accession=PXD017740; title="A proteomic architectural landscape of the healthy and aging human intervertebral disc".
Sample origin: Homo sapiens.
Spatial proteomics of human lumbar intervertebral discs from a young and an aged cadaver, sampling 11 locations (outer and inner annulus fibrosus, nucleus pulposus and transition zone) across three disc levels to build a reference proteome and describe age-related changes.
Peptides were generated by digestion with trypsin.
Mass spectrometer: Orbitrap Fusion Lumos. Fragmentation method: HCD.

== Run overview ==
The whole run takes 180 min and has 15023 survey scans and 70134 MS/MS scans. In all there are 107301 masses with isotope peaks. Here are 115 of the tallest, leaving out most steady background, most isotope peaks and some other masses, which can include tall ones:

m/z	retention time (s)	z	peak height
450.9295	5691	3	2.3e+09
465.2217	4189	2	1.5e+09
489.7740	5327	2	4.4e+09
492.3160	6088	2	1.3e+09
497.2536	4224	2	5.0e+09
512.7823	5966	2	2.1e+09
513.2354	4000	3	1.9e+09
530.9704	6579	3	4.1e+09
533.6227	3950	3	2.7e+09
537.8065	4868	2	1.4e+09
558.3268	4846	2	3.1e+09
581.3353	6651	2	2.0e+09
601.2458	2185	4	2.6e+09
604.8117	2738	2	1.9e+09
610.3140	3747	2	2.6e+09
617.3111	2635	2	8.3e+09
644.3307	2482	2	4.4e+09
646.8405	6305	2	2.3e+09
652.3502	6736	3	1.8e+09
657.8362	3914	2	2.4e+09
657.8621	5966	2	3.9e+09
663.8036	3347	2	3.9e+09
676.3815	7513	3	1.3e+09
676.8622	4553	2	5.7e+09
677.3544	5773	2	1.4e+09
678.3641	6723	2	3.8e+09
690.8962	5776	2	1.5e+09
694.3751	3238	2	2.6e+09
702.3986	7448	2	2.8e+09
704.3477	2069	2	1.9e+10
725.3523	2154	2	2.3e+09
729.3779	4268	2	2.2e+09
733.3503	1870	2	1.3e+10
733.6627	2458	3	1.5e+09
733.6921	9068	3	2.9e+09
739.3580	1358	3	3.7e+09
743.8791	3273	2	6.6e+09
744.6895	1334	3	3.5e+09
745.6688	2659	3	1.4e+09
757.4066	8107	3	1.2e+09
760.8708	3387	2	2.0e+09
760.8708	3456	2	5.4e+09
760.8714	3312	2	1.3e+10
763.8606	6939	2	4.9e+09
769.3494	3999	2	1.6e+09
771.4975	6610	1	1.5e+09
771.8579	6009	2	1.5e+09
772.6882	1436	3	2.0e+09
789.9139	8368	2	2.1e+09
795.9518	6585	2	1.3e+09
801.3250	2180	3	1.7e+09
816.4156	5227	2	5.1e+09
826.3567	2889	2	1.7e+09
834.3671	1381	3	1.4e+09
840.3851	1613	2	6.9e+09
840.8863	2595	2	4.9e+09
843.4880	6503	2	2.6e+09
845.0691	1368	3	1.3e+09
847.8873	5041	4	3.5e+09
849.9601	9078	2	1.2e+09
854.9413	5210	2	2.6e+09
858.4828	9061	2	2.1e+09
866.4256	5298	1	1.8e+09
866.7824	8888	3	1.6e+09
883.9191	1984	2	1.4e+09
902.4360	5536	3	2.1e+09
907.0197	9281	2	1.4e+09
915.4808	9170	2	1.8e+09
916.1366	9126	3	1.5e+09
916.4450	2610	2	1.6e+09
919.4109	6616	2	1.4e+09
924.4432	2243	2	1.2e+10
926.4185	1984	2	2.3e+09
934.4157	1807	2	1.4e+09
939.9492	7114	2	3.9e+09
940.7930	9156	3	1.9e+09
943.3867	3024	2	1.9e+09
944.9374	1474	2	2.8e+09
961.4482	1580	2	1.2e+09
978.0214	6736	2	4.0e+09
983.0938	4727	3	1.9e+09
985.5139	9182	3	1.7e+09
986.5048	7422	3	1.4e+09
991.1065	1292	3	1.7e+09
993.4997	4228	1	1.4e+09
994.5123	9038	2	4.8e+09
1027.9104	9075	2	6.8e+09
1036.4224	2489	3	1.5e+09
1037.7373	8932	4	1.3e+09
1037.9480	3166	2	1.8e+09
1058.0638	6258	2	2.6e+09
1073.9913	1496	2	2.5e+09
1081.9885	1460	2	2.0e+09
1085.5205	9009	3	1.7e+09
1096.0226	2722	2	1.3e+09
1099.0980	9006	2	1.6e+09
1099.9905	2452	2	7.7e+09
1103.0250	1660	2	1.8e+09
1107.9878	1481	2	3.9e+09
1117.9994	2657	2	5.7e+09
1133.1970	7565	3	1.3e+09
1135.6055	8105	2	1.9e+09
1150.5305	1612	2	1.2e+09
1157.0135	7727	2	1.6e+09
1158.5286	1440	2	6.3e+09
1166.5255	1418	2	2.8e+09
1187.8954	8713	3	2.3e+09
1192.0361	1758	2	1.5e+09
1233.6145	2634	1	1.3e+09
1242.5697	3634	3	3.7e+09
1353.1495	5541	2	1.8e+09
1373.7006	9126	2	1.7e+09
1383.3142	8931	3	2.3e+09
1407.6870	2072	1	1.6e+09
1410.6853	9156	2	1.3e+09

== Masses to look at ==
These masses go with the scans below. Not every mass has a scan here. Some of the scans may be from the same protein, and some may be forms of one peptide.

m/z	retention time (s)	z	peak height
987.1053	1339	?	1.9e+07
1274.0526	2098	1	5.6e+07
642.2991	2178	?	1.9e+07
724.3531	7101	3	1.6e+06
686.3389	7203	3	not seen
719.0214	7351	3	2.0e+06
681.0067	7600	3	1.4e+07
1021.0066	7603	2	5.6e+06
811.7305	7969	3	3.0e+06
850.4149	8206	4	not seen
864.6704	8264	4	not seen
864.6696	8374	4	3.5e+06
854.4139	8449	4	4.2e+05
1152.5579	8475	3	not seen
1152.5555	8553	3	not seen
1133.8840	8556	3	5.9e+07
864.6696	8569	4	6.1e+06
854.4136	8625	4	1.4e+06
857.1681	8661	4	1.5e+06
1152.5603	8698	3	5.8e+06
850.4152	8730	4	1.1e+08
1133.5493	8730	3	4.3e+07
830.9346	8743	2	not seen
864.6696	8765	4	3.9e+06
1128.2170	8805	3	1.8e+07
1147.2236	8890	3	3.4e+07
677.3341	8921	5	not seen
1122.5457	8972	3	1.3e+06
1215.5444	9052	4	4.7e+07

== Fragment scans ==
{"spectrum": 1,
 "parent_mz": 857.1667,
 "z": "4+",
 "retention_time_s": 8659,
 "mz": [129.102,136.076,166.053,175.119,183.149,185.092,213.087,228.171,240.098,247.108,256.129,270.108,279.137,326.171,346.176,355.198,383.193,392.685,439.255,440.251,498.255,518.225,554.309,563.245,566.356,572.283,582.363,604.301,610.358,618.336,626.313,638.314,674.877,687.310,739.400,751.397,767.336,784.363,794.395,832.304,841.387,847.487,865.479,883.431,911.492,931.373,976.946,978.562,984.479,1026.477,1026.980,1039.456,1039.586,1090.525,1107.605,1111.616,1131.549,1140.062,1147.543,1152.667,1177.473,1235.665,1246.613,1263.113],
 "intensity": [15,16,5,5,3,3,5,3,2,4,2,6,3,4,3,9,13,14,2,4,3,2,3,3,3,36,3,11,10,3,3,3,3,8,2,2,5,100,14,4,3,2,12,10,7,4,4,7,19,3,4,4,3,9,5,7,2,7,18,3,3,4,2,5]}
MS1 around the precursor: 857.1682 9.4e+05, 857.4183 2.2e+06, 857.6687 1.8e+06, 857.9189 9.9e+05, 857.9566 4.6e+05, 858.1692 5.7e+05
Best candidate: none found

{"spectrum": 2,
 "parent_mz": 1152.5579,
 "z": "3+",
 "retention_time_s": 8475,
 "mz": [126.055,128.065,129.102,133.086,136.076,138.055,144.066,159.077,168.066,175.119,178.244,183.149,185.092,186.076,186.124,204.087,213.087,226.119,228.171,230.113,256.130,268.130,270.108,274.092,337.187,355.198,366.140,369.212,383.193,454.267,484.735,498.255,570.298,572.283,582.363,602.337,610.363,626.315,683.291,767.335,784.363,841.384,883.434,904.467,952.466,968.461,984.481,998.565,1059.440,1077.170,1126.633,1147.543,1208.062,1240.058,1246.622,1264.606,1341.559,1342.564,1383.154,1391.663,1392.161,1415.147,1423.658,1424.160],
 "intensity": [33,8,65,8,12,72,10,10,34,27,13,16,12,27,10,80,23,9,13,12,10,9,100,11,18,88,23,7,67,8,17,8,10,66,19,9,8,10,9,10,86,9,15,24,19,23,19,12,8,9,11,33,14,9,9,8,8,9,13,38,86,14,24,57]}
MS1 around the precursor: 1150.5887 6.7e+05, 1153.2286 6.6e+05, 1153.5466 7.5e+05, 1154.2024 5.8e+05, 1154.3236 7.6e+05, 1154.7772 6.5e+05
Best candidate: KVPDGLPSALEQLYM[Oxidation]EH[Carbamidomethyl]NNVYTVPDSYFR - doubtful, 30%; or other - leaning, 70%
Identified fragments: 175.119 [y(1)]; 572.283 [y(4)]; 784.363 [y(6)]; 883.434 [y(7)]; 984.481 [y(8)]; 1147.543 [y(9)]; 1246.622 [y(10)]; 1423.658 [y(23)^2+]; 228.171 [b(2)]; 610.363 [b(6)]; 767.335 [y(6)-NH3]; 1391.663 [y(23)-CH4SO^2+]; 1415.147 [y(23)-NH3^2+]; 582.363 [a(6)]; 256.130 [int. PSA]; 270.108 [int. PDG]; 355.198 [int. GLPS]; 369.212 [int. LPSA]; 383.193 [int. PDGL]; 498.255 [int. PSALE]; 626.315 [int. PSALEQ]; 136.076 [Imm-Y]; 1392.161 [y(23)-CH4SO^2+ isotope]; 1424.160 [y(23)^2+ isotope]

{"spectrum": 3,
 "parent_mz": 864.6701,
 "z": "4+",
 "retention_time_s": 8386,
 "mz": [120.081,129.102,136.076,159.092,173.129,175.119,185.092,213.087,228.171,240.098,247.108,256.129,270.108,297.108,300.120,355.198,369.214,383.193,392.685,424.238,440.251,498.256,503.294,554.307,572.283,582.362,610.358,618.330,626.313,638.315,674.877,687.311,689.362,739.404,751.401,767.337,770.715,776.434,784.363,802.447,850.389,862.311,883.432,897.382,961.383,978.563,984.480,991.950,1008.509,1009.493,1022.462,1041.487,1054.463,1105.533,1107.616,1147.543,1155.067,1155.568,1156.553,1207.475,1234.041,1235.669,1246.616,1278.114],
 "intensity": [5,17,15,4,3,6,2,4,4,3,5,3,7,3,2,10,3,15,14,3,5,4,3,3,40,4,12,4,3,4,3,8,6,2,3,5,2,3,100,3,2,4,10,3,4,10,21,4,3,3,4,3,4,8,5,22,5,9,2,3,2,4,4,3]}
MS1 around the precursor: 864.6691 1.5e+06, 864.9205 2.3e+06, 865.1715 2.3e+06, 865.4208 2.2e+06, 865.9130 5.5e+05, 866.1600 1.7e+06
Best candidate: KVPDGLPSALEQLYM[Oxidation]EH[Carbamidomethyl]NNVYTVPDSYFR - tentative, 60%; or KVPDGLPSALEQLYM[Oxidation]E[Carbamidomethyl]HNNVYTVPDSYFR - doubtful, 10%; or other - doubtful, 30%
The doubt is over which residue is modified.
Identified fragments (top candidate): 175.119 [y(1)]; 572.283 [y(4)]; 687.311 [y(5)]; 784.363 [y(6)]; 392.685 [y(6)^2+]; 883.432 [y(7)]; 984.480 [y(8)]; 1147.543 [y(9)]; 1246.616 [y(10)]; 1054.463 [y(16)^2+]; 228.171 [b(2)]; 440.251 [b(4)]; 610.358 [b(6)]; 978.563 [b(10)]; 1107.616 [b(11)]; 554.307 [b(11)^2+]; 1235.669 [b(12)]; 674.877 [b(13)^2+]; 1105.533 [b(19)^2+]; 1155.067 [b(20)^2+]; 767.337 [y(6)-NH3]; 1022.462 [y(16)-CH4SO^2+]; 776.434 [b(8)-H2O]; 424.238 [b(9)-H2O^2+]; 1278.114 [b(22)-H2O^2+]; 582.362 [a(6)]; 185.092 [int. PS]; 213.087 [int. PD]; 256.129 [int. PSA]; 270.108 [int. PDG]; 300.120 [int. PDS]; 355.198 [int. GLPS]; 369.214 [int. LPSA]; 383.193 [int. PDGL]; 498.256 [int. PSALE]; 626.313 [int. PSALEQ]; 120.081 [Imm-F]; 136.076 [Imm-Y]; 1155.568 [b(20)^2+ isotope]

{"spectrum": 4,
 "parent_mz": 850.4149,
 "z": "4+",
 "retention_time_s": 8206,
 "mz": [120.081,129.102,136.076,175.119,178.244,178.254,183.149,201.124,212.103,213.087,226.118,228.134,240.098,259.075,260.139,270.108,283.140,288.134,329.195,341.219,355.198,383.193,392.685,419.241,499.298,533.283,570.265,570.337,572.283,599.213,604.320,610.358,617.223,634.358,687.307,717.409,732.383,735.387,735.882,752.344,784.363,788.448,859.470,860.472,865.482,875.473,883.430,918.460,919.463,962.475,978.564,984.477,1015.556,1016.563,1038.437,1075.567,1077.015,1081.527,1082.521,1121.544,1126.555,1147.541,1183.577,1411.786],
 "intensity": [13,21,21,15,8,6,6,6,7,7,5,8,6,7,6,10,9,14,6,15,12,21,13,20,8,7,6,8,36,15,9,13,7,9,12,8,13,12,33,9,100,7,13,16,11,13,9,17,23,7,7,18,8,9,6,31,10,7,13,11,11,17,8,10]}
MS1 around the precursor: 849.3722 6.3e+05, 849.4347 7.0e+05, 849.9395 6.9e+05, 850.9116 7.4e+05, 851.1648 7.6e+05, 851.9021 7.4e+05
Best candidate: KVPDGLPSALEQLYM[Oxidation]EHNNVYTVPDSYFR - fairly confident, 90%
Identified fragments: 175.119 [y(1)]; 572.283 [y(4)]; 687.307 [y(5)]; 784.363 [y(6)]; 392.685 [y(6)^2+]; 883.430 [y(7)]; 984.477 [y(8)]; 1147.541 [y(9)]; 610.358 [b(6)]; 865.482 [b(9)]; 978.564 [b(10)]; 1077.015 [b(19)^2+]; 1126.555 [b(20)^2+]; 270.108 [int. PDG]; 355.198 [int. GLPS]; 383.193 [int. PDGL]; 120.081 [Imm-F]; 136.076 [Imm-Y]

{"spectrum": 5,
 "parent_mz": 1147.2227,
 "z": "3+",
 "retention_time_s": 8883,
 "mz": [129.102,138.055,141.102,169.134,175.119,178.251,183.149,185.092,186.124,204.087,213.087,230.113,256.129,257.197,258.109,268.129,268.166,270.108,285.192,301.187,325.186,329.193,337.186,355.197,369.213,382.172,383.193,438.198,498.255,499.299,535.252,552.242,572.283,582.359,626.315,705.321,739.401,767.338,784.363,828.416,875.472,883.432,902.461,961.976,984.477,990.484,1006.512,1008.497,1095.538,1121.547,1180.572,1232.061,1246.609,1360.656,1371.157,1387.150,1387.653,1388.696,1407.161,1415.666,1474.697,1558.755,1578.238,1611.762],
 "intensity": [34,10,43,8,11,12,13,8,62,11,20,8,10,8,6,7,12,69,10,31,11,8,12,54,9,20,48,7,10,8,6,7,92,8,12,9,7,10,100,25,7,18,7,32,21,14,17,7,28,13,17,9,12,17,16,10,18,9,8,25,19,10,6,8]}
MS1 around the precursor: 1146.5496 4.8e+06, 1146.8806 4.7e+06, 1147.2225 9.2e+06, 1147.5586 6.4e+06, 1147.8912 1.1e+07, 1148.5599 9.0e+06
Best candidate: no peptide assigned

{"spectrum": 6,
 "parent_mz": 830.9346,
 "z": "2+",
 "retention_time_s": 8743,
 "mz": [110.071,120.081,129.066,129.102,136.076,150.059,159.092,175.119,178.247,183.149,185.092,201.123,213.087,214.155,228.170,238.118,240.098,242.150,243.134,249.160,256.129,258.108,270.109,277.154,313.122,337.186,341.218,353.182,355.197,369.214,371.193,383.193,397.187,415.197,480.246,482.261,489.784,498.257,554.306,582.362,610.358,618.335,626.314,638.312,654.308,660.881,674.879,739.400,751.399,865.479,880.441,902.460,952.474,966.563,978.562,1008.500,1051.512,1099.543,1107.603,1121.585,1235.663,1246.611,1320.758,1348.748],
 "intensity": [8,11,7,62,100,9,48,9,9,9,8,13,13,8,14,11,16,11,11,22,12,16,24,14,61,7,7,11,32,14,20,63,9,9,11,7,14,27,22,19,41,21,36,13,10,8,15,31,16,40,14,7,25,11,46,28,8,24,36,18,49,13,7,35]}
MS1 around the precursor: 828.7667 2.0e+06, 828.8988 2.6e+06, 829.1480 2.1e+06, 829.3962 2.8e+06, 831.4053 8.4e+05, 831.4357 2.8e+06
Compared with scan 4, this peptide measures about 1737.78 Da lighter. The peaks in common include that scan's b(6), b(9) and b(10).
Best candidate: KVPDGLPSALEQLYM - confident, 99%
Identified fragments: 150.059 [y(1)]; 313.122 [y(2)]; 1051.512 [y(9)]; 228.170 [b(2)]; 610.358 [b(6)]; 865.479 [b(9)]; 978.562 [b(10)]; 489.784 [b(10)^2+]; 1107.603 [b(11)]; 554.306 [b(11)^2+]; 1235.663 [b(12)]; 618.335 [b(12)^2+]; 1348.748 [b(13)]; 674.879 [b(13)^2+]; 480.246 [b(5)-NH3]; 582.362 [a(6)]; 1320.758 [a(13)]; 238.118 [int. PSA-H2O]; 256.129 [int. PSA]; 270.109 [int. PDG]; 353.182 [int. LEQ-H2O]; 355.197 [int. GLPS]; 369.214 [int. LPSA]; 371.193 [int. LEQ]; 383.193 [int. PDGL]; 498.257 [int. PSALE]; 626.314 [int. PSALEQ]; 136.076 [Imm-Y]

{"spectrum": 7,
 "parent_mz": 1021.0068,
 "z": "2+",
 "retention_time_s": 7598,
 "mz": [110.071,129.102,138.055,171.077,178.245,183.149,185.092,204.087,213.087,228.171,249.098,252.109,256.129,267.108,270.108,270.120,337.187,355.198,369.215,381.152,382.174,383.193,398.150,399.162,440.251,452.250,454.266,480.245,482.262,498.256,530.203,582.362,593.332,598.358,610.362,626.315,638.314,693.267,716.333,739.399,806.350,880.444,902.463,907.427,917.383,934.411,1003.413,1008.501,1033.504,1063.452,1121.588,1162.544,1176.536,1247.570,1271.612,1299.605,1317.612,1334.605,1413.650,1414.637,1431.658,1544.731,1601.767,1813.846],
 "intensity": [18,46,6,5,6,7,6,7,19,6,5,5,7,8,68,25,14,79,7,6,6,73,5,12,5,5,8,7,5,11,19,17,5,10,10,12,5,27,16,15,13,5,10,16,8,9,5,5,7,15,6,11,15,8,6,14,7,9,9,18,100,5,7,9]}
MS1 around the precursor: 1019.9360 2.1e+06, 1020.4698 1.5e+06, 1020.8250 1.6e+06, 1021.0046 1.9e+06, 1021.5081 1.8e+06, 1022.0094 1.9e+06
Compared with scan 6, the neutral mass is about 380.14 Da heavier. The peaks in common include that scan's b(2) and b(6). Shifted by that mass: that scan's y(1) to 530.203 (y(4) here), y(2) to 693.267 (y(5) here), y(9) to 1431.658 (y(12) here).
Best candidate: KVPDGLPSALEQLYMEHN - confident, 99%
Identified fragments: 270.120 [y(2)]; 399.162 [y(3)]; 530.203 [y(4)]; 693.267 [y(5)]; 806.350 [y(6)]; 934.411 [y(7)]; 1063.452 [y(8)]; 1176.536 [y(9)]; 1247.570 [y(10)]; 1334.605 [y(11)]; 1431.658 [y(12)]; 716.333 [y(12)^2+]; 1544.731 [y(13)]; 1601.767 [y(14)]; 1813.846 [y(16)]; 907.427 [y(16)^2+]; 228.171 [b(2)]; 440.251 [b(4)]; 610.362 [b(6)]; 252.109 [y(2)-H2O]; 381.152 [y(3)-H2O]; 917.383 [y(7)-NH3]; 1413.650 [y(12)-H2O]; 1414.637 [y(12)-NH3]; 480.245 [b(5)-NH3]; 593.332 [b(6)-NH3]; 582.362 [a(6)]; 185.092 [int. PS]; 213.087 [int. PD]; 249.098 [int. EH-H2O]; 256.129 [int. PSA]; 267.108 [int. EH]; 270.108 [int. PDG]; 355.198 [int. GLPS]; 369.215 [int. LPSA]; 383.193 [int. PDGL]; 398.150 [int. MEH]; 498.256 [int. PSALE]; 626.315 [int. PSALEQ]; 110.071 [Imm-H]

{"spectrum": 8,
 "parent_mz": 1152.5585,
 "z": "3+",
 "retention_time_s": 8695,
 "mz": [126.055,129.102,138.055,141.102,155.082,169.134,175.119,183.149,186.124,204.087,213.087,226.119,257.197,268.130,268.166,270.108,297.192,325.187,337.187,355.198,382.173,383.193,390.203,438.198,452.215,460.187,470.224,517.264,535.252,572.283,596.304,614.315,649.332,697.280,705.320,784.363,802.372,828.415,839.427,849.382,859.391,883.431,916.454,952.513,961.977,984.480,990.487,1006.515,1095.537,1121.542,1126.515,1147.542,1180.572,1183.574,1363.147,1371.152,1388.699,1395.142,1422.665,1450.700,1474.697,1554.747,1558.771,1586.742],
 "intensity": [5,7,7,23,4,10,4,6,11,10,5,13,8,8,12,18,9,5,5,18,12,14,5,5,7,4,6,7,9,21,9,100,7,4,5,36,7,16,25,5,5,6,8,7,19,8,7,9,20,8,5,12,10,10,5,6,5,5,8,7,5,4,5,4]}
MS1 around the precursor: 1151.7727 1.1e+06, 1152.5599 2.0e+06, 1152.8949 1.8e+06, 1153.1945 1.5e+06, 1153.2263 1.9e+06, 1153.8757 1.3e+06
Best candidate: [Carbamidomethyl]-KVPDGLPSALEQLYM[Oxidation]EHNNVYTVPDSYFR - doubtful, 25%; or K[Carbamidomethyl]VPDGLPSALEQLYM[Oxidation]EHNNVYTVPDSYFR - doubtful, 10%; or other - leaning, 65%
The doubt is over which residue is modified.
Identified fragments (top candidate): 175.119 [y(1)]; 572.283 [y(4)]; 784.363 [y(6)]; 883.431 [y(7)]; 984.480 [y(8)]; 1147.542 [y(9)]; 1474.697 [y(12)]; 1395.142 [y(23)^2+]; 186.124 [b(1)]; 1363.147 [y(23)-CH4SO^2+]; 268.166 [b(2)-NH3]; 325.187 [b(6)-H2O^2+]; 257.197 [a(2)]

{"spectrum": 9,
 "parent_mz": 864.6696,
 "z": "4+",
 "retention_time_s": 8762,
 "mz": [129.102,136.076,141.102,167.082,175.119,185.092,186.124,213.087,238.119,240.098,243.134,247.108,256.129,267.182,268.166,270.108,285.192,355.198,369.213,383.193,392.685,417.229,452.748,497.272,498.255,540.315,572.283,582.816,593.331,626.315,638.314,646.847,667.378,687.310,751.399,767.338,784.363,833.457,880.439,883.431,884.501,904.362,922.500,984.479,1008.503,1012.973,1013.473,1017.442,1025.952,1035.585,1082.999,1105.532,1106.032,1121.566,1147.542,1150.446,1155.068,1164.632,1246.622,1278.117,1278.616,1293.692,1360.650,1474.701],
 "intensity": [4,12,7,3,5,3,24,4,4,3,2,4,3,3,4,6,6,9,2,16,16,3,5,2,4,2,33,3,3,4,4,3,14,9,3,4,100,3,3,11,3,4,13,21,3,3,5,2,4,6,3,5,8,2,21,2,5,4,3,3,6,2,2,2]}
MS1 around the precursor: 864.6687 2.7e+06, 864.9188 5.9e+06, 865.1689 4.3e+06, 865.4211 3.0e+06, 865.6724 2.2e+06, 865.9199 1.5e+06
Against scan 4, the neutral mass is about 57.02 Da heavier. The peaks in common include scan 4's y(1), y(4), y(5), y(6), y(6)^2+, y(7), y(8) and y(9). Shifted by that mass, divided by the ion's charge: scan 4's b(6) to 667.378, b(9) to 922.500, b(10) to 1035.585, b(19)^2+ to 1105.532, b(20)^2+ to 1155.068.
Best candidate: [Carbamidomethyl]-KVPDGLPSALEQLYM[Oxidation]EHNNVYTVPDSYFR - leaning, 75%; or K[Carbamidomethyl]VPDGLPSALEQLYM[Oxidation]EHNNVYTVPDSYFR - doubtful, 10%; or other - doubtful, 15%
The doubt is over which residue is modified.
Identified fragments (top candidate): 175.119 [y(1)]; 572.283 [y(4)]; 687.310 [y(5)]; 784.363 [y(6)]; 392.685 [y(6)^2+]; 883.431 [y(7)]; 984.479 [y(8)]; 1147.542 [y(9)]; 1246.622 [y(10)]; 1360.650 [y(11)]; 1474.701 [y(12)]; 1025.952 [y(16)^2+]; 186.124 [b(1)]; 285.192 [b(2)]; 497.272 [b(4)]; 667.378 [b(6)]; 922.500 [b(9)]; 1035.585 [b(10)]; 1164.632 [b(11)]; 582.816 [b(11)^2+]; 646.847 [b(12)^2+]; 1105.532 [b(19)^2+]; 1155.068 [b(20)^2+]; 767.338 [y(6)-NH3]; 1017.442 [y(16)-NH3^2+]; 267.182 [b(2)-H2O]; 268.166 [b(2)-NH3]; 833.457 [b(8)-H2O]; 417.229 [b(8)-H2O^2+]; 452.748 [b(9)-H2O^2+]; 1278.117 [b(22)-H2O^2+]; 1278.616 [b(22)-NH3^2+]; 167.082 [int. PS-H2O]; 185.092 [int. PS]; 213.087 [int. PD]; 238.119 [int. PSA-H2O]; 243.134 [int. LE]; 256.129 [int. PSA]; 270.108 [int. PDG]; 355.198 [int. GLPS]; 369.213 [int. LPSA]; 383.193 [int. PDGL]; 498.255 [int. PSALE]; 626.315 [int. PSALEQ]; 136.076 [Imm-Y]; 1106.032 [b(19)^2+ isotope]

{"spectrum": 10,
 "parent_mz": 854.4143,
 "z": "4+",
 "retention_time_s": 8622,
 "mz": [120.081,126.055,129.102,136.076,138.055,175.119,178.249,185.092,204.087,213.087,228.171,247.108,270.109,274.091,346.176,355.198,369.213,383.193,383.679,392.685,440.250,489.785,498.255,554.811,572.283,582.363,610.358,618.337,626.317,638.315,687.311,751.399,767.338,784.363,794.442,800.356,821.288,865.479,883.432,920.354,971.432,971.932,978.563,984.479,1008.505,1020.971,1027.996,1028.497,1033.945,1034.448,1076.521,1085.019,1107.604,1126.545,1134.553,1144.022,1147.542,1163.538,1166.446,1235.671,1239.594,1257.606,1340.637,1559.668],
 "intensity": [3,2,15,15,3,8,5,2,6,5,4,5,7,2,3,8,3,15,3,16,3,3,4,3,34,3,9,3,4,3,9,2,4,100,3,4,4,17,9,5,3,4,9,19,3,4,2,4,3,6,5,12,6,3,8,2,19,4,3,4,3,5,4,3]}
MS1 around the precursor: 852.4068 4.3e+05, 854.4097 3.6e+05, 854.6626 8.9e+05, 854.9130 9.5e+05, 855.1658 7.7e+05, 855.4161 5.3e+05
Compared with scan 4, the neutral mass is about 16.00 Da heavier. Recurring here: that scan's y(1), y(4), y(5), y(6), y(6)^2+, y(7), y(8) and y(9). Moved by the same mass, divided by the ion's charge: that scan's b(19)^2+ to 1085.019, b(20)^2+ to 1134.553.
Best candidate: KVPDGLPSALEQLYM[Oxidation]EH[Oxidation]NNVYTVPDSYFR - leaning, 70%; or other - doubtful, 30%
Identified fragments: 175.119 [y(1)]; 572.283 [y(4)]; 687.311 [y(5)]; 784.363 [y(6)]; 392.685 [y(6)^2+]; 883.432 [y(7)]; 984.479 [y(8)]; 1147.542 [y(9)]; 1033.945 [y(16)^2+]; 228.171 [b(2)]; 440.250 [b(4)]; 610.358 [b(6)]; 794.442 [b(8)]; 865.479 [b(9)]; 978.563 [b(10)]; 489.785 [b(10)^2+]; 1107.604 [b(11)]; 1235.671 [b(12)]; 618.337 [b(12)^2+]; 1027.996 [b(18)^2+]; 1085.019 [b(19)^2+]; 1134.553 [b(20)^2+]; 767.338 [y(6)-NH3]; 383.679 [y(6)-H2O^2+]; 1257.606 [b(22)-H2O^2+]; 582.363 [a(6)]; 185.092 [int. PS]; 213.087 [int. PD]; 270.109 [int. PDG]; 355.198 [int. GLPS]; 369.213 [int. LPSA]; 383.193 [int. PDGL]; 498.255 [int. PSALE]; 626.317 [int. PSALEQ]; 120.081 [Imm-F]; 136.076 [Imm-Y]; 1028.497 [b(18)^2+ isotope]; 1034.448 [y(16)^2+ isotope]

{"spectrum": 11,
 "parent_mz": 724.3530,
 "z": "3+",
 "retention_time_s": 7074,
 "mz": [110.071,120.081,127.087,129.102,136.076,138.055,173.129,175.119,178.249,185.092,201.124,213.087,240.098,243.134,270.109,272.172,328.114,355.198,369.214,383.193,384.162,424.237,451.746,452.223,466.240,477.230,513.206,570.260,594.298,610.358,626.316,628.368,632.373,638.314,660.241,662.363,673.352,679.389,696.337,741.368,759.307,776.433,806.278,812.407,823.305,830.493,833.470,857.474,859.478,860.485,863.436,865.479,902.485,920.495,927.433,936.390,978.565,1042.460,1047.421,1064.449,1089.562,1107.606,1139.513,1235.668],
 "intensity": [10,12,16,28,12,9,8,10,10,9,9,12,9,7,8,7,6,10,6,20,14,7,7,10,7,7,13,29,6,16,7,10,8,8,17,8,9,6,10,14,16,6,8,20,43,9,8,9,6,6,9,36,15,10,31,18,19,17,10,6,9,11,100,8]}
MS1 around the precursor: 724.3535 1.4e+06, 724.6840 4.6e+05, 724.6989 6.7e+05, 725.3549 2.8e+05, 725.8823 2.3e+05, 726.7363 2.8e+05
Against scan 4, the neutral mass is about 1227.59 Da lighter. Shared peaks include that scan's b(6), b(9) and b(10).
Best candidate: KVPDGLPSALEQLYM[Oxidation]EHNN - confident, 99%
Identified fragments: 384.162 [y(3)]; 513.206 [y(4)]; 660.241 [y(5)]; 823.305 [y(6)]; 936.390 [y(7)]; 1064.449 [y(8)]; 610.358 [b(6)]; 865.479 [b(9)]; 978.565 [b(10)]; 1107.606 [b(11)]; 1235.668 [b(12)]; 759.307 [y(6)-CH4SO]; 806.278 [y(6)-NH3]; 1047.421 [y(8)-NH3]; 776.433 [b(8)-H2O]; 424.237 [b(9)-H2O^2+]; 270.109 [int. PDG]; 355.198 [int. GLPS]; 369.214 [int. LPSA]; 383.193 [int. PDGL]; 626.316 [int. PSALEQ]; 110.071 [Imm-H]; 136.076 [Imm-Y]

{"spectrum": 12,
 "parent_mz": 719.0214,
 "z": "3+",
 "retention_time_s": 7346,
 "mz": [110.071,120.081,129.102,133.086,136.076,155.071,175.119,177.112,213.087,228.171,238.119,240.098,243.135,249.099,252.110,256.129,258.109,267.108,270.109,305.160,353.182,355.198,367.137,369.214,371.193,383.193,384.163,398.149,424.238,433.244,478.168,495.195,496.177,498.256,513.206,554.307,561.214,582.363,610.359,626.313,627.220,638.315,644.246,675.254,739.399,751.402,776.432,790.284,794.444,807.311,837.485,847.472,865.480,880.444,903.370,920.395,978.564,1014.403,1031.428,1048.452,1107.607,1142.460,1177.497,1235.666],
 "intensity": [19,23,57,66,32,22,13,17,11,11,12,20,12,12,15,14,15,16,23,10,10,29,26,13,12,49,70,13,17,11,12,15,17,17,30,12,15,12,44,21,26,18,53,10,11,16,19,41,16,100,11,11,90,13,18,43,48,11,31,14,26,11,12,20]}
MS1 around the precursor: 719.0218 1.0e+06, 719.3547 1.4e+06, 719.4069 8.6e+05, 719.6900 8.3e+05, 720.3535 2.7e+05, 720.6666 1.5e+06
Relative to scan 11, the neutral mass is about 15.99 Da lighter. Recurring here: scan 11's b(6), b(9), b(10), b(11), b(12), y(3) and y(4). Moved by the same mass: scan 11's y(5) to 644.246, y(6) to 807.311, y(7) to 920.395, y(8) to 1048.452.
Best candidate: KVPDGLPSALEQLYMEHNN - confident, 99%
Identified fragments: 384.163 [y(3)]; 513.206 [y(4)]; 644.246 [y(5)]; 807.311 [y(6)]; 920.395 [y(7)]; 1048.452 [y(8)]; 1177.497 [y(9)]; 228.171 [b(2)]; 610.359 [b(6)]; 794.444 [b(8)]; 865.480 [b(9)]; 433.244 [b(9)^2+]; 978.564 [b(10)]; 1107.607 [b(11)]; 554.307 [b(11)^2+]; 1235.666 [b(12)]; 367.137 [y(3)-NH3]; 495.195 [y(4)-H2O]; 496.177 [y(4)-NH3]; 627.220 [y(5)-NH3]; 790.284 [y(6)-NH3]; 903.370 [y(7)-NH3]; 1031.428 [y(8)-NH3]; 776.432 [b(8)-H2O]; 847.472 [b(9)-H2O]; 424.238 [b(9)-H2O^2+]; 582.363 [a(6)]; 837.485 [a(9)]; 213.087 [int. PD]; 238.119 [int. PSA-H2O]; 240.098 [int. EQ-H2O]; 243.135 [int. LE]; 249.099 [int. EH-H2O]; 252.110 [int. HN]; 256.129 [int. PSA]; 258.109 [int. EQ]; 267.108 [int. EH]; 270.109 [int. PDG]; 353.182 [int. LEQ-H2O]; 355.198 [int. GLPS]; 369.214 [int. LPSA]; 371.193 [int. LEQ]; 383.193 [int. PDGL]; 398.149 [int. MEH]; 498.256 [int. PSALE]; 561.214 [int. YMEH]; 626.313 [int. PSALEQ]; 110.071 [Imm-H]; 136.076 [Imm-Y]

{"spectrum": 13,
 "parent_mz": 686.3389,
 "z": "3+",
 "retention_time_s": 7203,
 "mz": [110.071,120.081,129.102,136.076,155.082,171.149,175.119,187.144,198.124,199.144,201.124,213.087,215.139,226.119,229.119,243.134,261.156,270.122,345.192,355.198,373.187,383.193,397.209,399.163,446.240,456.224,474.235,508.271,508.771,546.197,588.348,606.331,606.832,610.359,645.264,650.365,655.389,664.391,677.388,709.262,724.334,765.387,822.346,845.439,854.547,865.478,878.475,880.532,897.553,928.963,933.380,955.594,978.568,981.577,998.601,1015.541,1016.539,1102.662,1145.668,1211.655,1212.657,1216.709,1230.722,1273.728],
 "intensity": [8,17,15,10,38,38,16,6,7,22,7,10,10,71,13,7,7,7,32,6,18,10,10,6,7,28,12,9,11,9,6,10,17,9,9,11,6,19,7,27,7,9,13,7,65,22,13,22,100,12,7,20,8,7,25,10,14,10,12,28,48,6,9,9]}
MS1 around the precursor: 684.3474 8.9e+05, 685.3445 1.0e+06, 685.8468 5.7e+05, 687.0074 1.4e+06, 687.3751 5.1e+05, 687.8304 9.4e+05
Compared with scan 7, this peptide measures about 16.00 Da heavier. The peaks in common include that scan's b(6), y(2) and y(3). Shifted by that mass, divided by the ion's charge: that scan's y(4) to 546.197, y(5) to 709.262, y(6) to 822.346, y(12)^2+ to 724.334.
Best candidate: KVPDGLPSALEQLYM[Oxidation]EHN - fairly confident, 90%
Identified fragments: 270.122 [y(2)]; 399.163 [y(3)]; 546.197 [y(4)]; 709.262 [y(5)]; 822.346 [y(6)]; 724.334 [y(12)^2+]; 610.359 [b(6)]; 865.478 [b(9)]; 978.568 [b(10)]; 645.264 [y(5)-CH4SO]; 933.380 [y(7)-NH3]; 110.071 [Imm-H]; 136.076 [Imm-Y]

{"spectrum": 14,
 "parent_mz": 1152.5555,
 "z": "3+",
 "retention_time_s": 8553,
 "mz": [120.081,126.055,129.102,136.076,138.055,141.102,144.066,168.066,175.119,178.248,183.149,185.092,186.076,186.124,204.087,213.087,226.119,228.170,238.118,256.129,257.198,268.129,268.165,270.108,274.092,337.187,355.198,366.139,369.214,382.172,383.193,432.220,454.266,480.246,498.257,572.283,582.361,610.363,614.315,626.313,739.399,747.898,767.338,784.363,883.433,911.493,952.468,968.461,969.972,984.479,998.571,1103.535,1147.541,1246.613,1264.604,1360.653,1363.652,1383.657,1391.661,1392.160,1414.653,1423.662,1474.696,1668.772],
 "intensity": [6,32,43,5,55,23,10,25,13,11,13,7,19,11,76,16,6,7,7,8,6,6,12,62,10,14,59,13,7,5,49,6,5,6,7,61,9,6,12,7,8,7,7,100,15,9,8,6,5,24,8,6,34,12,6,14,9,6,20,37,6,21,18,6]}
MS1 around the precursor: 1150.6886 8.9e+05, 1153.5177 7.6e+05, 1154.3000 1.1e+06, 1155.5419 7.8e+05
Best candidate: KVPDGLPSALEQLYM[Oxidation]EH[Carbamidomethyl]NNVYTVPDSYFR - doubtful, 30%; or KVPDGLP[Oxidation]SALEQLYMEH[Carbamidomethyl]NNVYTVPDSYFR - doubtful, 5%; or other - leaning, 65%
The doubt is over which residue is modified.
Identified fragments (top candidate): 175.119 [y(1)]; 572.283 [y(4)]; 784.363 [y(6)]; 883.433 [y(7)]; 984.479 [y(8)]; 1147.541 [y(9)]; 1246.613 [y(10)]; 1360.653 [y(11)]; 1474.696 [y(12)]; 1668.772 [y(13)]; 1423.662 [y(23)^2+]; 228.170 [b(2)]; 767.338 [y(6)-NH3]; 1391.661 [y(23)-CH4SO^2+]; 1414.653 [y(23)-H2O^2+]; 480.246 [b(5)-NH3]; 747.898 [b(14)-NH3^2+]; 238.118 [int. PSA-H2O]; 256.129 [int. PSA]; 268.165 [int. GLP]; 270.108 [int. PDG]; 355.198 [int. GLPS]; 369.214 [int. LPSA]; 383.193 [int. PDGL]; 498.257 [int. PSALE]; 626.313 [int. PSALEQ]; 120.081 [Imm-F]; 136.076 [Imm-Y]; 1392.160 [y(23)-CH4SO^2+ isotope]

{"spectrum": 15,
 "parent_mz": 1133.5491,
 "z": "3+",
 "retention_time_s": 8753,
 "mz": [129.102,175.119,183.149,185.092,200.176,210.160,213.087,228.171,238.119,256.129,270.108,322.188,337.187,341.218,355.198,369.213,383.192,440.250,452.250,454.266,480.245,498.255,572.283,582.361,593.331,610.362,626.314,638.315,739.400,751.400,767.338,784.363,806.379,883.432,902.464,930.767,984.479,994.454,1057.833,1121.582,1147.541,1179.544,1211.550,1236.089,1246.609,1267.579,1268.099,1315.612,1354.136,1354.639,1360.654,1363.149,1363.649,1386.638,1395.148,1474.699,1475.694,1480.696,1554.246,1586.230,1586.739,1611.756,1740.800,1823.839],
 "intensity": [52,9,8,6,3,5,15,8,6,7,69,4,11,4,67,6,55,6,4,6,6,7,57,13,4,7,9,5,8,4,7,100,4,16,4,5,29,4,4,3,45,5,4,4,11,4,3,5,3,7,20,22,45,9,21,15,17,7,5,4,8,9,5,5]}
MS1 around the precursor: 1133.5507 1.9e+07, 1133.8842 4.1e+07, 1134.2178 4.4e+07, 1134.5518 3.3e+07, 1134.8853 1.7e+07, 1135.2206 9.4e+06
Same neutral mass as scan 4, at another charge, but 9 min later. Recurring here: scan 4's b(6), y(1), y(4), y(6), y(7), y(8) and y(9).
Best candidate: KVPDGLPSALEQLYM[Oxidation]EHNNVYTVPDSYFR - confident, 99%
Identified fragments: 175.119 [y(1)]; 322.188 [y(2)]; 572.283 [y(4)]; 784.363 [y(6)]; 883.432 [y(7)]; 984.479 [y(8)]; 1147.541 [y(9)]; 1246.609 [y(10)]; 1360.654 [y(11)]; 1474.699 [y(12)]; 1611.756 [y(13)]; 806.379 [y(13)^2+]; 1740.800 [y(14)]; 1267.579 [y(20)^2+]; 1395.148 [y(23)^2+]; 1586.230 [y(27)^2+]; 1057.833 [y(27)^3+]; 228.171 [b(2)]; 440.250 [b(4)]; 610.362 [b(6)]; 767.338 [y(6)-NH3]; 1823.839 [y(15)-CH4SO]; 1363.149 [y(23)-CH4SO^2+]; 1386.638 [y(23)-NH3^2+]; 1554.246 [y(27)-CH4SO^2+]; 210.160 [b(2)-H2O]; 480.245 [b(5)-NH3]; 593.331 [b(6)-NH3]; 200.176 [a(2)]; 582.361 [a(6)]; 185.092 [int. PS]; 213.087 [int. PD]; 238.119 [int. PSA-H2O]; 256.129 [int. PSA]; 270.108 [int. PDG]; 355.198 [int. GLPS]; 369.213 [int. LPSA]; 383.192 [int. PDGL]; 498.255 [int. PSALE]; 626.314 [int. PSALEQ]; 1363.649 [y(23)-CH4SO^2+ isotope]; 1475.694 [y(12) isotope]; 1586.739 [y(27)^2+ isotope]

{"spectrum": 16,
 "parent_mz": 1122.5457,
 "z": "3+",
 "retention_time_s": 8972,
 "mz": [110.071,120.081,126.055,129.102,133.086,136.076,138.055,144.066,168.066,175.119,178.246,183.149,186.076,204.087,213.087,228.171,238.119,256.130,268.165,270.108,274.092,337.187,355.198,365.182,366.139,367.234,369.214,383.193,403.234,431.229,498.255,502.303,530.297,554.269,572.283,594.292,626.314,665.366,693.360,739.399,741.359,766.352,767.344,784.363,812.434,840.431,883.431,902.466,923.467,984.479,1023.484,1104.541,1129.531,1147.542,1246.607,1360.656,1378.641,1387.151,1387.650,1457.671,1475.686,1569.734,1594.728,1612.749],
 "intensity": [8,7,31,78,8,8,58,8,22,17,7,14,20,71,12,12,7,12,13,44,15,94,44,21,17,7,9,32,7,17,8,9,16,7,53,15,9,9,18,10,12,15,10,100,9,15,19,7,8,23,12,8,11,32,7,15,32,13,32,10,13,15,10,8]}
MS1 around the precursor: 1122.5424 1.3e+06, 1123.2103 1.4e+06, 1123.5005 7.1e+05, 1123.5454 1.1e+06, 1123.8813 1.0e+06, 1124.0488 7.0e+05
Best candidate: KVPDGLPSALEQLYMEHN[Ammonia-loss]NVYTVPDSYFR - doubtful, 35%; or other - leaning, 65%
Identified fragments: 175.119 [y(1)]; 572.283 [y(4)]; 784.363 [y(6)]; 883.431 [y(7)]; 984.479 [y(8)]; 1147.542 [y(9)]; 1246.607 [y(10)]; 1360.656 [y(11)]; 1457.671 [y(12)]; 1594.728 [y(13)]; 1378.641 [y(23)^2+]; 1569.734 [y(27)^2+]; 228.171 [b(2)]; 554.269 [y(4)-H2O]; 766.352 [y(6)-H2O]; 767.344 [y(6)-NH3]; 1129.531 [y(9)-H2O]; 238.119 [int. PSA-H2O]; 256.130 [int. PSA]; 268.165 [int. GLP]; 270.108 [int. PDG]; 355.198 [int. GLPS]; 369.214 [int. LPSA]; 383.193 [int. PDGL]; 498.255 [int. PSALE]; 626.314 [int. PSALEQ]; 110.071 [Imm-H]; 120.081 [Imm-F]; 136.076 [Imm-Y]

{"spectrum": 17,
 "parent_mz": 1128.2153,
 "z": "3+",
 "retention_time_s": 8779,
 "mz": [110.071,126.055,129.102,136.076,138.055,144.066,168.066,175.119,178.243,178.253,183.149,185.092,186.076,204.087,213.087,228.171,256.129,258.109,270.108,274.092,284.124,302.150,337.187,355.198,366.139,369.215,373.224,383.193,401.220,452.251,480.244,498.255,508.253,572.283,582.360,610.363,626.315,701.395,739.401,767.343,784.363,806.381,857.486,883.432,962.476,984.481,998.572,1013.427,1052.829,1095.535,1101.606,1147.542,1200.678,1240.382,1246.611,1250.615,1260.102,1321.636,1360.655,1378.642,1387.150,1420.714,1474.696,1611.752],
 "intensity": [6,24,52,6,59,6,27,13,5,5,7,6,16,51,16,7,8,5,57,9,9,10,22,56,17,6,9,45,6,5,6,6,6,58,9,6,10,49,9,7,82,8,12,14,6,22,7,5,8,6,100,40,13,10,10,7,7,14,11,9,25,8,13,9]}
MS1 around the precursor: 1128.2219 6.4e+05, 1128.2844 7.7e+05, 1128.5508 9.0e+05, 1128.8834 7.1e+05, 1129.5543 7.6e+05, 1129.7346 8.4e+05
Against scan 15, this peptide measures about 16.00 Da lighter. Recurring here: that scan's y(7), y(8), y(9), y(10), y(11), y(12), y(13) and y(13)^2+. Moved by the same mass, divided by the ion's charge: scan 15's y(23)^2+ to 1387.150.
Best candidate: KVPDGLPSALEQLYMEHNNVYTVPDSYFR - fairly confident, 90%
Identified fragments: 175.119 [y(1)]; 572.283 [y(4)]; 784.363 [y(6)]; 883.432 [y(7)]; 984.481 [y(8)]; 1147.542 [y(9)]; 1246.611 [y(10)]; 1360.655 [y(11)]; 1474.696 [y(12)]; 1611.752 [y(13)]; 806.381 [y(13)^2+]; 1387.150 [y(23)^2+]; 228.171 [b(2)]; 1250.615 [b(22)^2+]; 767.343 [y(6)-NH3]; 1378.642 [y(23)-NH3^2+]; 480.244 [b(5)-NH3]; 256.129 [int. PSA]; 270.108 [int. PDG]; 355.198 [int. GLPS]; 369.215 [int. LPSA]; 383.193 [int. PDGL]; 498.255 [int. PSALE]; 626.315 [int. PSALEQ]; 110.071 [Imm-H]; 136.076 [Imm-Y]

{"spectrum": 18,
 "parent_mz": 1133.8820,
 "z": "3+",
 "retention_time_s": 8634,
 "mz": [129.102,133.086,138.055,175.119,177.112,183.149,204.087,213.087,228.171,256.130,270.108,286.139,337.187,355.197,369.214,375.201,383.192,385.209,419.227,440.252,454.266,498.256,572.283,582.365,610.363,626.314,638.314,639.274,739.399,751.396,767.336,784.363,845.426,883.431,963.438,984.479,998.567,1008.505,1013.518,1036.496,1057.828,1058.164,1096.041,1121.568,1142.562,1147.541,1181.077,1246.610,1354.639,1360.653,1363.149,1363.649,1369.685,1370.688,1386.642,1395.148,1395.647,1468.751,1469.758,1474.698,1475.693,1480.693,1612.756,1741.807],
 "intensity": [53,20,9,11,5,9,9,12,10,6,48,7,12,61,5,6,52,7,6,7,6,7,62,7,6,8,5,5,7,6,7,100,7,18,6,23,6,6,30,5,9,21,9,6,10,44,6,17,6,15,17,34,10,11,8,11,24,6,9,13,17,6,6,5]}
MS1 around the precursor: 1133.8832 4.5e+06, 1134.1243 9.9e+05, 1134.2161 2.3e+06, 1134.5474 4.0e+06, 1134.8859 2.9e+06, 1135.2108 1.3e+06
Best candidate: KVPDGLPSALEQLYM[Oxidation]EHN[Deamidated]NVYTVPDSYFR - doubtful, 35%; or KVPDGLPSALEQLYM[Oxidation]EHNNVYTVPDSYFR at M+1 - doubtful, 35%; or KVPDGLPSALEQ[Deamidated]LYM[Oxidation]EHNNVYTVPDSYFR - doubtful, 10%; or KVPDGLP[Oxidation]SALEQLYMEHN[Deamidated]NVYTVPDSYFR - doubtful, 5%
Identified fragments (top candidate): 175.119 [y(1)]; 572.283 [y(4)]; 784.363 [y(6)]; 883.431 [y(7)]; 984.479 [y(8)]; 1147.541 [y(9)]; 1246.610 [y(10)]; 1360.653 [y(11)]; 1475.693 [y(12)]; 1395.647 [y(23)^2+]; 1480.693 [y(25)^2+]; 1058.164 [y(27)^3+]; 228.171 [b(2)]; 440.252 [b(4)]; 767.336 [y(6)-NH3]; 1363.649 [y(23)-CH4SO^2+]; 1386.642 [y(23)-H2O^2+]; 256.130 [int. PSA]; 270.108 [int. PDG]; 286.139 [int. DGL]; 355.197 [int. GLPS]; 369.214 [int. LPSA]; 383.192 [int. PDGL]; 498.256 [int. PSALE]; 626.314 [int. PSALEQ]

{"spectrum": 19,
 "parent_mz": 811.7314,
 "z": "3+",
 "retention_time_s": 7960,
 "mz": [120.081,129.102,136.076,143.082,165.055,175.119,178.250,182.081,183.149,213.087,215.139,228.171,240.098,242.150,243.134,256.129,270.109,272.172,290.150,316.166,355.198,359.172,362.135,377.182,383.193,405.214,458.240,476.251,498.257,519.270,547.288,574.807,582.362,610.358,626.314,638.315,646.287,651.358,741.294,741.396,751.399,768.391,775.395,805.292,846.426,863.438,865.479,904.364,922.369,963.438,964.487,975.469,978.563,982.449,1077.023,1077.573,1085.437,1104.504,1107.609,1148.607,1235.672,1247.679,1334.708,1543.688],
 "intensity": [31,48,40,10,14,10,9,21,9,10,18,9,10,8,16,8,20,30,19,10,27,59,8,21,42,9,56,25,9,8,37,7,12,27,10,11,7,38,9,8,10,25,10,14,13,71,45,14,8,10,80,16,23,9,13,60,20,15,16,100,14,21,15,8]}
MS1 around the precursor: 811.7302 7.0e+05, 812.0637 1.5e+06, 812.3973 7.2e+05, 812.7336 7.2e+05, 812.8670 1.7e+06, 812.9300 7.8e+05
Compared with scan 11, this peptide measures about 262.14 Da heavier. Recurring here: scan 11's b(6), b(9), b(10), b(11) and b(12). Shifted by that mass: that scan's y(5) to 922.369 (y(7) here), y(6) to 1085.437 (y(8) here).
Best candidate: KVPDGLPSALEQLYM[Oxidation]EHNNVY - confident, 98%
Identified fragments: 182.081 [y(1)]; 922.369 [y(7)]; 1085.437 [y(8)]; 228.171 [b(2)]; 610.358 [b(6)]; 865.479 [b(9)]; 978.563 [b(10)]; 1107.609 [b(11)]; 1235.672 [b(12)]; 1077.023 [b(19)^2+]; 377.182 [y(3)-H2O]; 904.364 [y(7)-H2O]; 582.362 [a(6)]; 136.076 [Imm-Y]

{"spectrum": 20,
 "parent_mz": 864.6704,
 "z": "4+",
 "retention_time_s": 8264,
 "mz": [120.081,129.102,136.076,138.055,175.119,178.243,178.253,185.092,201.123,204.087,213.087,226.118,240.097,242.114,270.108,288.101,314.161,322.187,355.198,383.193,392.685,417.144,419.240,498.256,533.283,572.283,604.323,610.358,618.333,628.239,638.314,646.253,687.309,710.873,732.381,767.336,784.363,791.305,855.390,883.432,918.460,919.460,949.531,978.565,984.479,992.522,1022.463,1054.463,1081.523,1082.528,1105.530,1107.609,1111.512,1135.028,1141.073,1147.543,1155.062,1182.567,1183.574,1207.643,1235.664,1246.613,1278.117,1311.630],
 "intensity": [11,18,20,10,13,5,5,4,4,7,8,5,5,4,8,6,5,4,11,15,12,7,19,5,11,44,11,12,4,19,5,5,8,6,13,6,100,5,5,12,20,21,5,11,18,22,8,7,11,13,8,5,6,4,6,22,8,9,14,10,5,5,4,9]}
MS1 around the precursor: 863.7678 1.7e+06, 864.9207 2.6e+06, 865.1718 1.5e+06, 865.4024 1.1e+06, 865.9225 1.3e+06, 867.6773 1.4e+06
Against scan 4, the neutral mass is about 57.02 Da heavier. Recurring here: that scan's y(1), y(4), y(5), y(6), y(6)^2+, y(7), y(8) and y(9). Moved by the same mass, divided by the ion's charge: scan 4's b(19)^2+ to 1105.530, b(20)^2+ to 1155.062.
Best candidate: KVPDGLPSALEQLYM[Oxidation]EH[Carbamidomethyl]NNVYTVPDSYFR - leaning, 65%; or KVPDGLPSALEQLYM[Oxidation]E[Carbamidomethyl]HNNVYTVPDSYFR - doubtful, 10%; or other - doubtful, 25%
The doubt is over which residue is modified.
Identified fragments (top candidate): 175.119 [y(1)]; 322.187 [y(2)]; 572.283 [y(4)]; 687.309 [y(5)]; 784.363 [y(6)]; 392.685 [y(6)^2+]; 883.432 [y(7)]; 984.479 [y(8)]; 1147.543 [y(9)]; 1246.613 [y(10)]; 1054.463 [y(16)^2+]; 610.358 [b(6)]; 978.565 [b(10)]; 1107.609 [b(11)]; 1235.664 [b(12)]; 618.333 [b(12)^2+]; 1105.530 [b(19)^2+]; 1155.062 [b(20)^2+]; 767.336 [y(6)-NH3]; 1022.463 [y(16)-CH4SO^2+]; 1278.117 [b(22)-H2O^2+]; 185.092 [int. PS]; 201.123 [int. TV]; 213.087 [int. PD]; 270.108 [int. PDG]; 355.198 [int. GLPS]; 383.193 [int. PDGL]; 498.256 [int. PSALE]; 120.081 [Imm-F]; 136.076 [Imm-Y]

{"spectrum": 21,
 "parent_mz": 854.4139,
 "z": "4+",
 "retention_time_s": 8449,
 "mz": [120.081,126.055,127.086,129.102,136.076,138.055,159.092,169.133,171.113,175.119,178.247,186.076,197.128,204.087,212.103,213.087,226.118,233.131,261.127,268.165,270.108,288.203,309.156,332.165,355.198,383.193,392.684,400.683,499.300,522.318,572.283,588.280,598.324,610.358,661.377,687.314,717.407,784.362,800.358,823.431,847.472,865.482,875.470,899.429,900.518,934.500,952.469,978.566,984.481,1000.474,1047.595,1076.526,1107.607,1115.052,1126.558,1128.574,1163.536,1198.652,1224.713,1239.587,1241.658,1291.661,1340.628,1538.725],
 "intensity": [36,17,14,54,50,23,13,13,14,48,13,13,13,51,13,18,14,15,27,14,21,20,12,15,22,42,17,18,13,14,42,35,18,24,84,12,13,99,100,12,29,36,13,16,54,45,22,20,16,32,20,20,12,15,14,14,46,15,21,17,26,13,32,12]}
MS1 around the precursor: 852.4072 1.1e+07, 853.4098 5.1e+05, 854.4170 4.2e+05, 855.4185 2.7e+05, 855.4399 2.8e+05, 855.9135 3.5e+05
Best candidate: KVPDGLPSALEQLYM[Oxidation]EHNNVYTVP[Oxidation]DSYFR - doubtful, 35%; or other - leaning, 65%
Identified fragments: 175.119 [y(1)]; 572.283 [y(4)]; 687.314 [y(5)]; 800.358 [y(6)]; 400.683 [y(6)^2+]; 899.429 [y(7)]; 1000.474 [y(8)]; 1163.536 [y(9)]; 610.358 [b(6)]; 865.482 [b(9)]; 978.566 [b(10)]; 1107.607 [b(11)]; 1126.558 [b(20)^2+]; 847.472 [b(9)-H2O]; 1538.725 [b(27)-NH3^2+]; 268.165 [int. GLP]; 270.108 [int. PDG]; 355.198 [int. GLPS]; 383.193 [int. PDGL]; 120.081 [Imm-F]; 136.076 [Imm-Y]

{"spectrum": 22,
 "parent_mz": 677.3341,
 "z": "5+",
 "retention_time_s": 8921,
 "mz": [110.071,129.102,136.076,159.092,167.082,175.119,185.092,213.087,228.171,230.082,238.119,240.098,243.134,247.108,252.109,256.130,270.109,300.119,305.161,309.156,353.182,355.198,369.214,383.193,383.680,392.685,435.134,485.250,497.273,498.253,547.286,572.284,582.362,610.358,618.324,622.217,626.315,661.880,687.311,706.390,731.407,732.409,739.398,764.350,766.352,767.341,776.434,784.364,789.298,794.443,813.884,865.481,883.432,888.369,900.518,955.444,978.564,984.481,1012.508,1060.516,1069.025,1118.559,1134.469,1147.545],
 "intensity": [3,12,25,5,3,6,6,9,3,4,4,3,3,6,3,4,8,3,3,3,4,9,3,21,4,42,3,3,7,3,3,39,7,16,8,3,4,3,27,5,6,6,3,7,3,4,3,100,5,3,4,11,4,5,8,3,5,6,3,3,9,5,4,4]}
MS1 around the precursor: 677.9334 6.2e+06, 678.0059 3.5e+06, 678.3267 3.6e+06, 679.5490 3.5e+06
Same neutral mass as scan 17, in a different charge state, but 2 min later. The peaks in common include that scan's b(2), y(1), y(4), y(6), y(7), y(8) and y(9).
Best candidate: KVPDGLPSALEQLYMEHNNVYTVPDSYFR - confident, 99%
Identified fragments: 175.119 [y(1)]; 485.250 [y(3)]; 572.284 [y(4)]; 687.311 [y(5)]; 784.364 [y(6)]; 392.685 [y(6)^2+]; 883.432 [y(7)]; 984.481 [y(8)]; 1147.545 [y(9)]; 228.171 [b(2)]; 497.273 [b(5)]; 610.358 [b(6)]; 794.443 [b(8)]; 865.481 [b(9)]; 978.564 [b(10)]; 1069.025 [b(19)^2+]; 1118.559 [b(20)^2+]; 305.161 [y(2)-NH3]; 766.352 [y(6)-H2O]; 767.341 [y(6)-NH3]; 383.680 [y(6)-H2O^2+]; 776.434 [b(8)-H2O]; 1060.516 [b(19)-NH3^2+]; 582.362 [a(6)]; 167.082 [int. PS-H2O]; 185.092 [int. PS]; 213.087 [int. PD]; 238.119 [int. PSA-H2O]; 243.134 [int. LE]; 252.109 [int. HN]; 256.130 [int. PSA]; 270.109 [int. PDG]; 300.119 [int. PDS]; 355.198 [int. GLPS]; 369.214 [int. LPSA]; 383.193 [int. PDGL]; 498.253 [int. PSALE]; 626.315 [int. PSALEQ]; 110.071 [Imm-H]; 136.076 [Imm-Y]

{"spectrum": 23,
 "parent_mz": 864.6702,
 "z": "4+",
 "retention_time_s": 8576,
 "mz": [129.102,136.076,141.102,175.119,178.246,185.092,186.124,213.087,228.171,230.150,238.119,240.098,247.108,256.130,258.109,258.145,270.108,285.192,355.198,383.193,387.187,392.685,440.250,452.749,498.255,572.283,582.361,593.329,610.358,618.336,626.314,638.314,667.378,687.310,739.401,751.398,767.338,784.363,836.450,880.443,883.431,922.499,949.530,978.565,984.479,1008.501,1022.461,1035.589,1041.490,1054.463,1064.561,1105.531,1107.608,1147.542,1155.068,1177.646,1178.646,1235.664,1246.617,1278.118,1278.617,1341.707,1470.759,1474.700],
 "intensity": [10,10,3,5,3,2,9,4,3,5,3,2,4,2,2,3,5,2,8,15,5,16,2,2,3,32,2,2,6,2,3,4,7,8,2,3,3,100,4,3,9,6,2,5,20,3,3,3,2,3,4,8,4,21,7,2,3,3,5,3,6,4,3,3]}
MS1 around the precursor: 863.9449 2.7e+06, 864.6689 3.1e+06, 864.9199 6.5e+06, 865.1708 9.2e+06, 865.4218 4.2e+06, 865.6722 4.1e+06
Compared with scan 4, the neutral mass is about 57.02 Da heavier. Recurring here: scan 4's y(1), y(4), y(5), y(6), y(6)^2+, y(7), y(8) and y(9). Shifted by that mass, divided by the ion's charge: that scan's b(19)^2+ to 1105.531, b(20)^2+ to 1155.068.
Best candidate: KVPDGLPSALEQLYM[Oxidation]EH[Carbamidomethyl]NNVYTVPDSYFR - leaning, 65%; or KVPDGLPSALEQLYM[Oxidation]E[Carbamidomethyl]HNNVYTVPDSYFR - doubtful, 10%; or other - doubtful, 25%
The doubt is over which residue is modified.
Identified fragments (top candidate): 175.119 [y(1)]; 572.283 [y(4)]; 687.310 [y(5)]; 784.363 [y(6)]; 392.685 [y(6)^2+]; 883.431 [y(7)]; 984.479 [y(8)]; 1147.542 [y(9)]; 1246.617 [y(10)]; 1474.700 [y(12)]; 1054.463 [y(16)^2+]; 228.171 [b(2)]; 440.250 [b(4)]; 610.358 [b(6)]; 978.565 [b(10)]; 1107.608 [b(11)]; 1235.664 [b(12)]; 618.336 [b(12)^2+]; 1105.531 [b(19)^2+]; 1155.068 [b(20)^2+]; 767.338 [y(6)-NH3]; 1022.461 [y(16)-CH4SO^2+]; 593.329 [b(6)-NH3]; 1278.118 [b(22)-H2O^2+]; 1278.617 [b(22)-NH3^2+]; 582.361 [a(6)]; 185.092 [int. PS]; 213.087 [int. PD]; 238.119 [int. PSA-H2O]; 240.098 [int. EQ-H2O]; 256.130 [int. PSA]; 258.109 [int. EQ]; 270.108 [int. PDG]; 355.198 [int. GLPS]; 383.193 [int. PDGL]; 498.255 [int. PSALE]; 626.314 [int. PSALEQ]; 136.076 [Imm-Y]

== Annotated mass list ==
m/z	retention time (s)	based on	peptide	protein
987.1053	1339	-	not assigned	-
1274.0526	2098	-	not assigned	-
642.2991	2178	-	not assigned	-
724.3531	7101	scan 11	KVPDGLPSALEQLYM[Oxidation]EHNN	FMOD
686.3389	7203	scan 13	KVPDGLPSALEQLYM[Oxidation]EHN	FMOD
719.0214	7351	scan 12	KVPDGLPSALEQLYMEHNN	FMOD
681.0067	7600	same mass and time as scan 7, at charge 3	KVPDGLPSALEQLYMEHN	FMOD
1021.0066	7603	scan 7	KVPDGLPSALEQLYMEHN	FMOD
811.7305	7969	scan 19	KVPDGLPSALEQLYM[Oxidation]EHNNVY	FMOD
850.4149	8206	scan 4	KVPDGLPSALEQLYM[Oxidation]EHNNVYTVPDSYFR	FMOD
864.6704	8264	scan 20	KVPDGLPSALEQLYM[Oxidation]EH[Carbamidomethyl]NNVYTVPDSYFR (uncertain)	FMOD, if the peptide is right
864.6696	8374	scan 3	KVPDGLPSALEQLYM[Oxidation]EH[Carbamidomethyl]NNVYTVPDSYFR (uncertain)	FMOD, if the peptide is right
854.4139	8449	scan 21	KVPDGLPSALEQLYM[Oxidation]EHNNVYTVP[Oxidation]DSYFR (only a guess)	FMOD, if the peptide is right
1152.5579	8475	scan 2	KVPDGLPSALEQLYM[Oxidation]EH[Carbamidomethyl]NNVYTVPDSYFR (only a guess)	FMOD, if the peptide is right
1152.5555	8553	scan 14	KVPDGLPSALEQLYM[Oxidation]EH[Carbamidomethyl]NNVYTVPDSYFR (only a guess)	FMOD, if the peptide is right
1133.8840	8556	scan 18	KVPDGLPSALEQLYM[Oxidation]EHN[Deamidated]NVYTVPDSYFR (modification uncertain)	FMOD
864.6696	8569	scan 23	KVPDGLPSALEQLYM[Oxidation]EH[Carbamidomethyl]NNVYTVPDSYFR (uncertain)	FMOD, if the peptide is right
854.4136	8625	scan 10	KVPDGLPSALEQLYM[Oxidation]EH[Oxidation]NNVYTVPDSYFR (uncertain)	FMOD, if the peptide is right
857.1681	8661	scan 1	not assigned	-
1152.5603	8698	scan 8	[Carbamidomethyl]-KVPDGLPSALEQLYM[Oxidation]EHNNVYTVPDSYFR (only a guess)	FMOD, if the peptide is right
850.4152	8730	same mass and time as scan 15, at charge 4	KVPDGLPSALEQLYM[Oxidation]EHNNVYTVPDSYFR	FMOD
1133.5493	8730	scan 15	KVPDGLPSALEQLYM[Oxidation]EHNNVYTVPDSYFR	FMOD
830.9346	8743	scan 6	KVPDGLPSALEQLYM	FMOD
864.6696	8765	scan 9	[Carbamidomethyl]-KVPDGLPSALEQLYM[Oxidation]EHNNVYTVPDSYFR (site uncertain)	FMOD
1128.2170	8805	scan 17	KVPDGLPSALEQLYMEHNNVYTVPDSYFR	FMOD
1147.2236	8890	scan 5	not assigned	-
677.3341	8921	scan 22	KVPDGLPSALEQLYMEHNNVYTVPDSYFR	FMOD
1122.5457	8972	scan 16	KVPDGLPSALEQLYMEHN[Ammonia-loss]NVYTVPDSYFR (only a guess)	FMOD, if the peptide is right
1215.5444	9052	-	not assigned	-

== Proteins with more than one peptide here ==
- Scans 4, 6, 7, 9, 11, 12, 13, 15, 17, 18, 19 and 22: 5 peptides of Fibromodulin (FMOD, Q06828). These scans cover residues 237-265 of its 376 residues. Scans 2, 3, 8, 10, 14, 16, 20, 21 and 23 may belong here too.